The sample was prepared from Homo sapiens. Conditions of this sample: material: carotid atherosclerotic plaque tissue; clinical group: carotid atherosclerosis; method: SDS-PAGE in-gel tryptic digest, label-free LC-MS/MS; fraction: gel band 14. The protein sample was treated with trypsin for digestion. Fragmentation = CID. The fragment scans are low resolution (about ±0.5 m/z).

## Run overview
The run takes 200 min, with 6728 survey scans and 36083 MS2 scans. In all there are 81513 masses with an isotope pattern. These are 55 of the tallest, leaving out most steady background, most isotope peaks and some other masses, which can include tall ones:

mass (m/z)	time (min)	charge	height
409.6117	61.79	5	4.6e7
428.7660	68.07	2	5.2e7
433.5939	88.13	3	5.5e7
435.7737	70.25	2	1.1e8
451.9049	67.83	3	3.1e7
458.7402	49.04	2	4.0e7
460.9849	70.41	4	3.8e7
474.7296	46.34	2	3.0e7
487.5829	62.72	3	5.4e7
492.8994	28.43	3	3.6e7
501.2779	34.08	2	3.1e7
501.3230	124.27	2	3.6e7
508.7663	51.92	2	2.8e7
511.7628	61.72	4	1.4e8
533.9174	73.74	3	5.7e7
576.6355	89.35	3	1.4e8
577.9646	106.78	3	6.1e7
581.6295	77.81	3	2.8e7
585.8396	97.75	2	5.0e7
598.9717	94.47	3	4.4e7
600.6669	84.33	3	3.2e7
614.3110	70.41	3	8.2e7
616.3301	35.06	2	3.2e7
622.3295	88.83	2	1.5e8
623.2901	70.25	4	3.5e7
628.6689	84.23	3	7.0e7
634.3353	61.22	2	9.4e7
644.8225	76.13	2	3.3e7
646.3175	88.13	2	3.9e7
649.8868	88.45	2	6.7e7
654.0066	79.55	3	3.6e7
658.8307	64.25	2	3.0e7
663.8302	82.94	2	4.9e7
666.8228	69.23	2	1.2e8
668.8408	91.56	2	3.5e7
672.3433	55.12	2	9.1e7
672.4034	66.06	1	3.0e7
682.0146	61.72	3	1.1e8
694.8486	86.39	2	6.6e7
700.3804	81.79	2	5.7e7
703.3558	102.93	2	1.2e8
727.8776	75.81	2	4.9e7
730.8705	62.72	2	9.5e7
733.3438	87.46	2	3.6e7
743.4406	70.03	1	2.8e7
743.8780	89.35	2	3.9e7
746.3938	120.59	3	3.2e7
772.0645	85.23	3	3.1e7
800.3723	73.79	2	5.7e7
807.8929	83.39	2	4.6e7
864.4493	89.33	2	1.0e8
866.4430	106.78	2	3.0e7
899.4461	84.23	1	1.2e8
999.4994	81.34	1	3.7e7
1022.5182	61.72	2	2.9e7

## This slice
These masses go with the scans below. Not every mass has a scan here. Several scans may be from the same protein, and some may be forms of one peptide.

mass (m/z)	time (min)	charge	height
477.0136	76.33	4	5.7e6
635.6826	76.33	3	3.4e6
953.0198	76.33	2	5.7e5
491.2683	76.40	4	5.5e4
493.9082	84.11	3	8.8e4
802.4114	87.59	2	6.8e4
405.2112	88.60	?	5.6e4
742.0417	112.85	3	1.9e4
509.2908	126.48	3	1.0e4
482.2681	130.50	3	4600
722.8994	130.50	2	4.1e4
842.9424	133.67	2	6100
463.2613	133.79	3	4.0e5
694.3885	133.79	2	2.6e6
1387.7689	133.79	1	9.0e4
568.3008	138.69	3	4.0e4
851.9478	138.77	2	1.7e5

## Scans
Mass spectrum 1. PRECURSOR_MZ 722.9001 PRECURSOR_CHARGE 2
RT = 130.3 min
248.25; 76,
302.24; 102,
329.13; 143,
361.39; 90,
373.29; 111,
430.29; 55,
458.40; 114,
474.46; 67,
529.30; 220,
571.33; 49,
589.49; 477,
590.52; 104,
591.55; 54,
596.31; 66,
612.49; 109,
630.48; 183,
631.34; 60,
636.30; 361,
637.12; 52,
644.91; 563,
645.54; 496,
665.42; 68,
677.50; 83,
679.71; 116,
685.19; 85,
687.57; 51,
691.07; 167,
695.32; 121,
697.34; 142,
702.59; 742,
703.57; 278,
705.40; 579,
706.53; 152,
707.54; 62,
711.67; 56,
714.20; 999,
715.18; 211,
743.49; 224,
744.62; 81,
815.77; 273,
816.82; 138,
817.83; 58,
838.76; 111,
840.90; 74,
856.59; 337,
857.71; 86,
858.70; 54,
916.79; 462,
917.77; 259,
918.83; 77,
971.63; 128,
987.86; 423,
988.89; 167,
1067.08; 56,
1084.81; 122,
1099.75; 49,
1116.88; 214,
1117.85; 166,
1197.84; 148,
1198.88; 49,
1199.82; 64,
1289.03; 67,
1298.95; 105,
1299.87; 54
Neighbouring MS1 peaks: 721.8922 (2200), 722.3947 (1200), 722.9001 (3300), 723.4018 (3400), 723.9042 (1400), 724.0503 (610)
Rank 1: GVD(+57.02)EATIIDILTK 0.80; else (+57.02)-GVDEATIIDILTK 0.10
These differ only in where the modification sits.
Source protein: Annexin A1 (ANXA1, P04083)
Ions assigned (first sequence): 248.25 (y2), 361.39 (y3), 430.29 (a4), 458.40 (b4), 474.46 (y4), 529.30 (b5), 589.49 (y5), 590.52 (y5 isotope), 612.49 (b6-H2O), 630.48 (b6), 631.34 (b6 isotope), 644.91 (y11^2), 702.59 (y6), 703.57 (y6 isotope), 714.20 (prec-H2O^2), 743.49 (b7), 744.62 (b7 isotope), 815.77 (y7), 816.82 (y7 isotope), 856.59 (b8), 857.71 (b8 isotope), 916.79 (y8), 917.77 (y8 isotope), 971.63 (b9), 987.86 (y9), 988.89 (y9 isotope), 1084.81 (b10), 1099.75 (y10-NH3), 1116.88 (y10), 1117.85 (y10 isotope), 1197.84 (b11), 1198.88 (b11 isotope), 1298.95 (b12), 1299.87 (b12 isotope)

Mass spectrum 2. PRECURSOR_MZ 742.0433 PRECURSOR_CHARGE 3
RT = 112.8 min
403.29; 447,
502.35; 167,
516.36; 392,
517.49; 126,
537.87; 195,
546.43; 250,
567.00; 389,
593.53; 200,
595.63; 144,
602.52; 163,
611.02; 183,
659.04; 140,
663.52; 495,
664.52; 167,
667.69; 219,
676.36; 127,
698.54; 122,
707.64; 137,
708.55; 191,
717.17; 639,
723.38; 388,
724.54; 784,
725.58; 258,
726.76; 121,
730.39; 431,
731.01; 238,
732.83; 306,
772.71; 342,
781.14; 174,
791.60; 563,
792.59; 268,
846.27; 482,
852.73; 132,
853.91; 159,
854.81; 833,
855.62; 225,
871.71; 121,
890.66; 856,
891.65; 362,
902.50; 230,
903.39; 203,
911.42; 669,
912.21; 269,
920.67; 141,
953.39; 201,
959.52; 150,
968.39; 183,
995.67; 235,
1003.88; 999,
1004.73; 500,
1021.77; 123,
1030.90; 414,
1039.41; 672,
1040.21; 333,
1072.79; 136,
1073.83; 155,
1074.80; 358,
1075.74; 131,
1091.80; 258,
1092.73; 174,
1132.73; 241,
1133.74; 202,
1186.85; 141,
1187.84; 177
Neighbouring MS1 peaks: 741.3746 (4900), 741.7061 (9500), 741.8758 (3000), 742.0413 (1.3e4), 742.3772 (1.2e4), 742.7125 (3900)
Rank 1: FSAHYDAVEAELKSSTVGLVT 0.99
Source protein: Protein FAM50A (FAM50A, Q14320) (or a close relative)
Ions assigned: 611.02 (b11^2), 667.69 (b12^2 or y13^2), 717.17 (y14^2), 995.67 (y19^2), 1003.88 (b19^2), 1039.41 (y20^2), 1091.80 (b10), 1092.73 (b10 isotope)

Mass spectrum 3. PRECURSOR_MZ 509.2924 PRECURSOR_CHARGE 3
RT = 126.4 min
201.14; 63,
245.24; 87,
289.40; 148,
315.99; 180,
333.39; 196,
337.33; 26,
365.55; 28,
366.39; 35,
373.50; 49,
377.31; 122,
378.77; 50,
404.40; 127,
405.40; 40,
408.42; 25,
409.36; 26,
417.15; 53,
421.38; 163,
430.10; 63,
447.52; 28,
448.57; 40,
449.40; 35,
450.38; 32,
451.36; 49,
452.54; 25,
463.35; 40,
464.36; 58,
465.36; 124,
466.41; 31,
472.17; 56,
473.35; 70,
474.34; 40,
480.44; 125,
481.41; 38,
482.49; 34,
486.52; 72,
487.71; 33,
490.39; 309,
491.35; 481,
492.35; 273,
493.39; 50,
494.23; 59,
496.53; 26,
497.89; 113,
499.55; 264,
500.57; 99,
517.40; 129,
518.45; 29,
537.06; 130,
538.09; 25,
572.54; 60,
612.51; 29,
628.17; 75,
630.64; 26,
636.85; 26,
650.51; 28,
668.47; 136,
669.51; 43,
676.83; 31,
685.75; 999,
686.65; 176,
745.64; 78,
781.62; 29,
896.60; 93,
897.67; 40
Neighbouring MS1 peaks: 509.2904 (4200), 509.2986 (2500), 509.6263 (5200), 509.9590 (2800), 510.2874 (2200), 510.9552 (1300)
Rank 1: GVD(-18.01)EATIIDILTKR 0.45; else GVDEAT(-18.01)IIDILTKR 0.25; else GVDE(-18.01)ATIIDILTKR 0.20
These differ only in where the modification sits.
Source protein: Annexin A1 (ANXA1, P04083)
Ions assigned (first sequence): 315.99 (y5^2), 404.40 (y3), 405.40 (y3 isotope), 486.52 (y8^2), 490.39 (y13^3), 499.55 (y4-H2O), 500.57 (y4-H2O isotope), 517.40 (y4), 518.45 (y4 isotope), 537.06 (y9^2), 572.54 (y10^2), 630.64 (y5), 668.47 (b7), 669.51 (b7 isotope), 685.75 (y12^2), 745.64 (y6), 781.62 (b8), 896.60 (b9), 897.67 (b9 isotope)

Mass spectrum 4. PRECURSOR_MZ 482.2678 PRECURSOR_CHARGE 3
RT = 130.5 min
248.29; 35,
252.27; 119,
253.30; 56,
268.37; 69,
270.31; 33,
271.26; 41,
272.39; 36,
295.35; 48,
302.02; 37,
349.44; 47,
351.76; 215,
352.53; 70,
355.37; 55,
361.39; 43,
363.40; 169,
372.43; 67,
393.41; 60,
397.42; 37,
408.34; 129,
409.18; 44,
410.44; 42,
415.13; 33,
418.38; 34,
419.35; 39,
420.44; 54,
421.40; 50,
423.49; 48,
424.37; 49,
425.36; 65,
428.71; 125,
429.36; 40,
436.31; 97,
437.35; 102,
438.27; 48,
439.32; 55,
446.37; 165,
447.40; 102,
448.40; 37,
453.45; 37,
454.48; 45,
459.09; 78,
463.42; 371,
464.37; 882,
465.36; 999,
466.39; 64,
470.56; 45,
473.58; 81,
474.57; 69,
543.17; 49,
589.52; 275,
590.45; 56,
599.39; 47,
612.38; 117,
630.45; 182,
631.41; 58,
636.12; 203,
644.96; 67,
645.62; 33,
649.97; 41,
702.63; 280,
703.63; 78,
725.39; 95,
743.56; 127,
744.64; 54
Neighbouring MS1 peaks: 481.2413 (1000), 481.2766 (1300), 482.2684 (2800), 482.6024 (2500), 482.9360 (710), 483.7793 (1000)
Rank 1: GVDE(+57.02)ATIIDILTK 0.40; else GVD(+57.02)EATIIDILTK 0.30
These differ only in where the modification sits.
Source protein: Annexin A1 (ANXA1, P04083), if the peptide is right
Ions assigned (first sequence): 248.29 (y2), 351.76 (y6^2), 361.39 (y3), 363.40 (b7-H2O^2), 408.34 (y7^2), 589.52 (y5), 612.38 (b6-H2O), 630.45 (b6), 631.41 (b6 isotope), 636.12 (y11-H2O^2), 702.63 (y6), 703.63 (y6 isotope), 743.56 (b7), 744.64 (b7 isotope)

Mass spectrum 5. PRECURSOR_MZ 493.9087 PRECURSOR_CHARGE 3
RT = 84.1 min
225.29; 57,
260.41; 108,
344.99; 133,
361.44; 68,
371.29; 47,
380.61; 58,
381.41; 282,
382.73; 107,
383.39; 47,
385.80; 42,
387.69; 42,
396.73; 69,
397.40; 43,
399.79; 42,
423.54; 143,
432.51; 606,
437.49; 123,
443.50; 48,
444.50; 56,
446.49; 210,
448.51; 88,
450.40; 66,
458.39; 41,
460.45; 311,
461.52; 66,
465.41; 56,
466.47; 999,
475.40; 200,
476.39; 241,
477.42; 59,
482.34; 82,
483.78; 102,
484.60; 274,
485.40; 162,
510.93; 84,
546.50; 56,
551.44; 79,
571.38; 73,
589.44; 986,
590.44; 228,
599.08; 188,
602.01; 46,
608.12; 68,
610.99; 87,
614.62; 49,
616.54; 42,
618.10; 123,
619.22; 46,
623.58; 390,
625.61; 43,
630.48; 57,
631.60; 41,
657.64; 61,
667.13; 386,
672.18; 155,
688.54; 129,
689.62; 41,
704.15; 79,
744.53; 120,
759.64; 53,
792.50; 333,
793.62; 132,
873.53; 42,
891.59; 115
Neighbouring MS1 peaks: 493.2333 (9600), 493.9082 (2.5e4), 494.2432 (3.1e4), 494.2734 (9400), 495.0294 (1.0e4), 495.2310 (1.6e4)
Relative to scan 2, the neutral mass is about 744.40 Da lighter. The peaks in common include that scan's b11^2. Shifted by that mass, divided by the ion's charge: that scan's y14^2 to 344.99 (y6^2 here), y19^2 to 623.58 (y11^2 here), y20^2 to 667.13 (y12^2 here).
Rank 1: FSAHYDAVEAELK 0.99
Source protein: Protein FAM50A (FAM50A, Q14320) (or a close relative)
Ions assigned: 260.41 (y2), 344.99 (y6^2), 361.44 (b6^2), 380.61 (y7^2), 437.49 (b8-H2O^2), 446.49 (b8^2), 460.45 (y4), 461.52 (y4 isotope), 546.50 (b10^2), 589.44 (y5), 590.44 (y5 isotope), 610.99 (b11^2), 623.58 (y11^2), 667.13 (y12^2), 688.54 (y6), 689.62 (y6 isotope), 759.64 (y7), 792.50 (b7), 793.62 (b7 isotope), 873.53 (b8-H2O), 891.59 (b8)

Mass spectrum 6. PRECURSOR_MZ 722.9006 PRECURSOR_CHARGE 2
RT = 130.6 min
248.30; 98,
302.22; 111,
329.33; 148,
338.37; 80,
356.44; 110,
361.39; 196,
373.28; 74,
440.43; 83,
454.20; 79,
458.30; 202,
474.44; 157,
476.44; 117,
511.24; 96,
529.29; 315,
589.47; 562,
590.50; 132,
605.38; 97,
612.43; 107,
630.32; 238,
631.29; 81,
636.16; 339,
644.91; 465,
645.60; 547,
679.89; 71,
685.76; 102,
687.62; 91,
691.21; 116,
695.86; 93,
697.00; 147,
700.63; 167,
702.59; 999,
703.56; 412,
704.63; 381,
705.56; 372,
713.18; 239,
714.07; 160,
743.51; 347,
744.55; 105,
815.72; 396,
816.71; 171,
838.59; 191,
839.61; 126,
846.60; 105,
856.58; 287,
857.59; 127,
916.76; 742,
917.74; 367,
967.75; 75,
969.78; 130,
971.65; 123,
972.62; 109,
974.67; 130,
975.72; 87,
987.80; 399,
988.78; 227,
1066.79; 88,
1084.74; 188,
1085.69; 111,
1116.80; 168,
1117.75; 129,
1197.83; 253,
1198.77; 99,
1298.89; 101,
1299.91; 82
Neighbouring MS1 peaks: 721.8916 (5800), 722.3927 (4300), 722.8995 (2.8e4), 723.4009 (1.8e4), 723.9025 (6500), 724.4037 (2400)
Rank 1: GVD(+57.02)EATIIDILTK 0.80
Source protein: Annexin A1 (ANXA1, P04083), if the peptide is right
Ions assigned: 248.30 (y2), 329.33 (b3), 361.39 (y3), 458.30 (b4), 474.44 (y4), 529.29 (b5), 589.47 (y5), 590.50 (y5 isotope), 612.43 (b6-H2O), 630.32 (b6), 631.29 (b6 isotope), 636.16 (y11-H2O^2), 644.91 (y11^2), 702.59 (y6), 703.56 (y6 isotope), 743.51 (b7), 744.55 (b7 isotope), 815.72 (y7), 816.71 (y7 isotope), 838.59 (b8-H2O), 839.61 (b8-H2O isotope), 856.58 (b8), 857.59 (b8 isotope), 916.76 (y8), 917.74 (y8 isotope), 969.78 (y9-H2O), 971.65 (b9), 987.80 (y9), 988.78 (y9 isotope), 1084.74 (b10), 1085.69 (b10 isotope), 1116.80 (y10), 1117.75 (y10 isotope), 1197.83 (b11), 1198.77 (b11 isotope), 1298.89 (b12), 1299.91 (b12 isotope)

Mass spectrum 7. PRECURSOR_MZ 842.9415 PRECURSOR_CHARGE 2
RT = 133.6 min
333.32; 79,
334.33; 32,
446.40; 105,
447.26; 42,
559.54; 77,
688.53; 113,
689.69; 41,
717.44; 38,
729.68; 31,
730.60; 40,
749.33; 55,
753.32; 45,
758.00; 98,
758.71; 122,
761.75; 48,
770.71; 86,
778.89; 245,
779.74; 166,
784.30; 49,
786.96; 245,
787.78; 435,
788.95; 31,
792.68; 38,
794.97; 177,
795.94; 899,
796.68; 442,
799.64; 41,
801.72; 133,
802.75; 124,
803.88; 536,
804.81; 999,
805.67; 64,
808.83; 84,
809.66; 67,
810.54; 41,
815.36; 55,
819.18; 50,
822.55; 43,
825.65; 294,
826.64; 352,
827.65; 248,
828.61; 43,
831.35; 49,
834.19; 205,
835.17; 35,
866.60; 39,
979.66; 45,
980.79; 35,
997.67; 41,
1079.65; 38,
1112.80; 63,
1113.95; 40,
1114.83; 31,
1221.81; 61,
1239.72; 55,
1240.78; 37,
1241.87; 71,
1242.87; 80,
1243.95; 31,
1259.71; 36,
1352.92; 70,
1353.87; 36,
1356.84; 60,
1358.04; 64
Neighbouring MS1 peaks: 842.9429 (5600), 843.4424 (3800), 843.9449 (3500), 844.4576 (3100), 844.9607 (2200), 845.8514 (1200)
Rank 1: GLGTDEDT(-18.01)LIEILASR 0.15; else GLGTDED(-18.01)TLIEILASR 0.10; else GLGTD(-18.01)EDTLIEILASR 0.10
These differ only in where the modification sits.
Source protein: Annexin A1 (ANXA1, P04083), if the peptide is right
Ions assigned (first sequence): 333.32 (y3), 446.40 (y4), 447.26 (y4 isotope), 559.54 (y5), 688.53 (y6 or b7), 729.68 (y13^2), 758.00 (y14^2), 801.72 (y7), 834.19 (prec-H2O^2), 866.60 (b9-H2O), 979.66 (b10-H2O), 1112.80 (y10), 1113.95 (y10 isotope), 1221.81 (b12-H2O), 1239.72 (b12), 1240.78 (b12 isotope), 1241.87 (y11), 1352.92 (b13), 1353.87 (b13 isotope), 1356.84 (y12)

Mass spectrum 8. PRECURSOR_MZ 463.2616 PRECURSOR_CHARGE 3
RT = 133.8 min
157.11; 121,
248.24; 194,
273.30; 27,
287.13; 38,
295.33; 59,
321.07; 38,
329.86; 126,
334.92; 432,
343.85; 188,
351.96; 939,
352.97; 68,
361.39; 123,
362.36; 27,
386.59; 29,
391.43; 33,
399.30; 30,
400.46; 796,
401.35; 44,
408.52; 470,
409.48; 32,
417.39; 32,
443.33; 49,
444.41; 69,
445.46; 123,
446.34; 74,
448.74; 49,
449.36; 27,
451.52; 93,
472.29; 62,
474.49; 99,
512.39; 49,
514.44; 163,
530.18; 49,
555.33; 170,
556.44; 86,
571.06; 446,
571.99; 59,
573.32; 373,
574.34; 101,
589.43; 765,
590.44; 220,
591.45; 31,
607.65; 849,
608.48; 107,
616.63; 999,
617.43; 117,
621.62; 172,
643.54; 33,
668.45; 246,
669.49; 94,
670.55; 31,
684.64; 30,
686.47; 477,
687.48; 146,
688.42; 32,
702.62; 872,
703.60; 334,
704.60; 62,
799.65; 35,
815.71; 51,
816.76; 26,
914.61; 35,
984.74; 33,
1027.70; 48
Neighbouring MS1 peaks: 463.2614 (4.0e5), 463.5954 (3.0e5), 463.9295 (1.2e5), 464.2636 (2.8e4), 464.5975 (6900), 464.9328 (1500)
Rank 1: GVDEATIIDILTK 0.99
Source protein: Annexin A1 (ANXA1, P04083)
Ions assigned: 157.11 (b2), 248.24 (y2), 295.33 (y5^2), 334.92 (b7-H2O^2), 343.85 (b7^2), 351.96 (y6^2), 361.39 (y3), 362.36 (y3 isotope), 400.46 (b8^2), 408.52 (y7^2), 472.29 (b5), 474.49 (y4), 514.44 (b10^2), 555.33 (b6-H2O), 571.06 (b11^2), 573.32 (b6), 574.34 (b6 isotope), 589.43 (y5), 590.44 (y5 isotope), 616.63 (y11^2), 621.62 (b12^2), 668.45 (b7-H2O), 669.49 (b7-H2O isotope), 686.47 (b7), 687.48 (b7 isotope), 702.62 (y6), 703.60 (y6 isotope), 799.65 (b8), 815.71 (y7), 816.76 (y7 isotope), 914.61 (b9), 1027.70 (b10)

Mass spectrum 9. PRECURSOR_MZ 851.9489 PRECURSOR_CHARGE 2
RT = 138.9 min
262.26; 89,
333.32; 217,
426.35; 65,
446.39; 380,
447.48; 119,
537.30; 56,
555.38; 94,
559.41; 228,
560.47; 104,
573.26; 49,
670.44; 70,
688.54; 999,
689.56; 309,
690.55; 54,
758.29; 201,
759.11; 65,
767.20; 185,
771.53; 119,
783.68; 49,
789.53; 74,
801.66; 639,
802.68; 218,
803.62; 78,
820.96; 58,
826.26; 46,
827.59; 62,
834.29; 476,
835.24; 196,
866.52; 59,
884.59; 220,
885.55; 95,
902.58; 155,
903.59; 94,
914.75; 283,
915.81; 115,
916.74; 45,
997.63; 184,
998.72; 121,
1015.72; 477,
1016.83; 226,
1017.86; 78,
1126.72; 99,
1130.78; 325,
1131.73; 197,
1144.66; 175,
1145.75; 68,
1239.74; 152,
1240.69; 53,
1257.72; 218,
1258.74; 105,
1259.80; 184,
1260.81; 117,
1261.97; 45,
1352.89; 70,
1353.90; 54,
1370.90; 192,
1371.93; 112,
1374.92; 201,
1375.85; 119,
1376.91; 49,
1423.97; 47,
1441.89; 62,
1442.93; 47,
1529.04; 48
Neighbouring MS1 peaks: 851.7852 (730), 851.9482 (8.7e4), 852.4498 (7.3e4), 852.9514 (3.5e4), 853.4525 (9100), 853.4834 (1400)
Rank 1: GLGTDEDTLIEILASR 0.99
Source protein: Annexin A1 (ANXA1, P04083)
Ions assigned: 262.26 (y2), 333.32 (y3), 426.35 (b5-H2O), 446.39 (y4), 447.48 (y4 isotope), 555.38 (b6-H2O), 559.41 (y5), 560.47 (y5 isotope), 573.26 (b6), 670.44 (b7-H2O), 688.54 (y6), 689.56 (y6 isotope), 767.20 (y14^2), 771.53 (b8-H2O), 783.68 (y7-H2O), 789.53 (b8), 801.66 (y7), 802.68 (y7 isotope), 884.59 (b9-H2O), 885.55 (b9-H2O isotope), 902.58 (b9), 903.59 (b9 isotope), 914.75 (y8), 915.81 (y8 isotope), 997.63 (b10-H2O), 1015.72 (y9), 1016.83 (y9 isotope), 1126.72 (b11-H2O), 1130.78 (y10), 1131.73 (y10 isotope), 1144.66 (b11), 1145.75 (b11 isotope), 1239.74 (b12-H2O), 1240.69 (b12-H2O isotope), 1257.72 (b12), 1258.74 (b12 isotope), 1259.80 (y11), 1260.81 (y11 isotope), 1352.89 (b13-H2O), 1353.90 (b13-H2O isotope), 1370.90 (b13), 1371.93 (b13 isotope), 1374.92 (y12), 1375.85 (y12 isotope), 1423.97 (b14-H2O), 1441.89 (b14), 1442.93 (b14 isotope), 1529.04 (b15)

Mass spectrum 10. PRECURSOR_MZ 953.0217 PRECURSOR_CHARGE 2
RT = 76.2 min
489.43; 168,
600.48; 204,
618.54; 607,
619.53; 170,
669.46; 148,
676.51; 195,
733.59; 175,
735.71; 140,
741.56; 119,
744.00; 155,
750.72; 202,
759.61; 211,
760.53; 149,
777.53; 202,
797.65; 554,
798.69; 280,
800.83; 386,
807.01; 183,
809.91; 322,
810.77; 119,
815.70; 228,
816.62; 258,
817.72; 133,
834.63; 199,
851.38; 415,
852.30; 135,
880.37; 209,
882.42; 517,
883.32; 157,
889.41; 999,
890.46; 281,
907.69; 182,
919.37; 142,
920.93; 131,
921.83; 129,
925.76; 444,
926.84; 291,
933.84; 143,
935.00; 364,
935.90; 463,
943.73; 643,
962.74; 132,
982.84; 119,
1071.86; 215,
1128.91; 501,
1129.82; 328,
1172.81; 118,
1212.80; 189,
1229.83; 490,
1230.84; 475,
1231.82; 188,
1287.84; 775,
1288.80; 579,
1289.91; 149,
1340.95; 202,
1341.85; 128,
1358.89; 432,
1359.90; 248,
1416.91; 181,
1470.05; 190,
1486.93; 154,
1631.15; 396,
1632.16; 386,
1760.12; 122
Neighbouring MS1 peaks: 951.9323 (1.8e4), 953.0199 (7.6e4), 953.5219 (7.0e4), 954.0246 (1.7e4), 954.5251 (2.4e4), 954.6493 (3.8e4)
Rank 1: AAYLQETGKPLDETLKK 0.99
Source protein: Annexin A1 (ANXA1, P04083)
Ions assigned: 489.43 (y4), 600.48 (y5-H2O), 618.54 (y5), 619.53 (y5 isotope), 676.51 (b6), 733.59 (y6), 744.00 (y13^2), 759.61 (b7-H2O or b14^2), 777.53 (b7), 800.83 (y14^2), 834.63 (b8), 882.42 (y15^2), 943.73 (y8), 962.74 (b9), 1071.86 (y9), 1128.91 (y10), 1129.82 (y10 isotope), 1172.81 (b11), 1212.80 (y11-NH3), 1229.83 (y11), 1230.84 (y11 isotope), 1287.84 (b12), 1288.80 (b12 isotope), 1340.95 (y12-H2O), 1358.89 (y12), 1359.90 (y12 isotope), 1416.91 (b13), 1486.93 (y13)

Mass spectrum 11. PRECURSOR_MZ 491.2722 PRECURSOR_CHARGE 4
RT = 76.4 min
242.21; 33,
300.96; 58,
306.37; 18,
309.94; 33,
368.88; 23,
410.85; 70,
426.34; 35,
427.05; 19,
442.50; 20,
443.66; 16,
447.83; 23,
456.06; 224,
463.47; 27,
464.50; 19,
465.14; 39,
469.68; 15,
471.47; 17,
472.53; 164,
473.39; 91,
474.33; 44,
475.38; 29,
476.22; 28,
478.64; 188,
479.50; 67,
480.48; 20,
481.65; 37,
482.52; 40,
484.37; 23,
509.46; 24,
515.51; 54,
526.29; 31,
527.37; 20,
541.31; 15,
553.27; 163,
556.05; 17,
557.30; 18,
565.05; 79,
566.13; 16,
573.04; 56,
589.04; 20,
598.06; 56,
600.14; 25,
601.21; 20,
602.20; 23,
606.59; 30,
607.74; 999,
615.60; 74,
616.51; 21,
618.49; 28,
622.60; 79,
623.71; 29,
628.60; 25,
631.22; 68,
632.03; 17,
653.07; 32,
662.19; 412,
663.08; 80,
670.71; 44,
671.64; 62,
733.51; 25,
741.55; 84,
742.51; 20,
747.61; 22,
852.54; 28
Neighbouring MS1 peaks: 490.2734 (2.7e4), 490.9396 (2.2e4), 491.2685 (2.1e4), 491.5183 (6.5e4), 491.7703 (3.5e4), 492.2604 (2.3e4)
Rank 1: (+57.02)-AAYLQETGKPLDETLKK 0.30; else AAYLQE(+57.02)TGKPLDETLKK 0.10
These differ only in where the modification sits.
Source protein: Annexin A1 (ANXA1, P04083), if the peptide is right
Ions assigned (first sequence): 472.53 (y8^2), 618.49 (y5)

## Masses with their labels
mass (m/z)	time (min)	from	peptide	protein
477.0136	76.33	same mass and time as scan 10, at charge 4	AAYLQETGKPLDETLKK	ANXA1
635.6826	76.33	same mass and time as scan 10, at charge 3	AAYLQETGKPLDETLKK	ANXA1
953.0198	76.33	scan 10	AAYLQETGKPLDETLKK	ANXA1
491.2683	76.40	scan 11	(+57.02)-AAYLQETGKPLDETLKK (only a guess)	ANXA1, if the peptide is right
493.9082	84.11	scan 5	FSAHYDAVEAELK	FAM50A (or a close relative)
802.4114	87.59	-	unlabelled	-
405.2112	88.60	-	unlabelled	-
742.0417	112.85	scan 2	FSAHYDAVEAELKSSTVGLVT	FAM50A (or a close relative)
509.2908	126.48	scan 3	GVD(-18.01)EATIIDILTKR (site uncertain)	ANXA1
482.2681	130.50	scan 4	GVDE(+57.02)ATIIDILTK (only a guess)	ANXA1, if the peptide is right
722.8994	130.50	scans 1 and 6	GVD(+57.02)EATIIDILTK (uncertain)	ANXA1, if the peptide is right
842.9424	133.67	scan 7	GLGTDEDT(-18.01)LIEILASR (only a guess)	ANXA1, if the peptide is right
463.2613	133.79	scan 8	GVDEATIIDILTK	ANXA1
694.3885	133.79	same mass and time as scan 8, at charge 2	GVDEATIIDILTK	ANXA1
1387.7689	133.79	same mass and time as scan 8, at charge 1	GVDEATIIDILTK	ANXA1
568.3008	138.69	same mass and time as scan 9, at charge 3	GLGTDEDTLIEILASR	ANXA1
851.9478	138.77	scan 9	GLGTDEDTLIEILASR	ANXA1

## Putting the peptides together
- Scans 1, 3, 8, 9 and 10: 4 peptides of Annexin A1 (ANXA1, P04083). These scans cover residues 59-72, 82-98 and 129-144 of its 346 residues. Scans 4, 6, 7 and 11 may belong here too.
- Scans 2 and 5: 2 peptides of Protein FAM50A (FAM50A, Q14320). These scans cover residues 49-69 of its 339 residues. Each could also come from a close relative.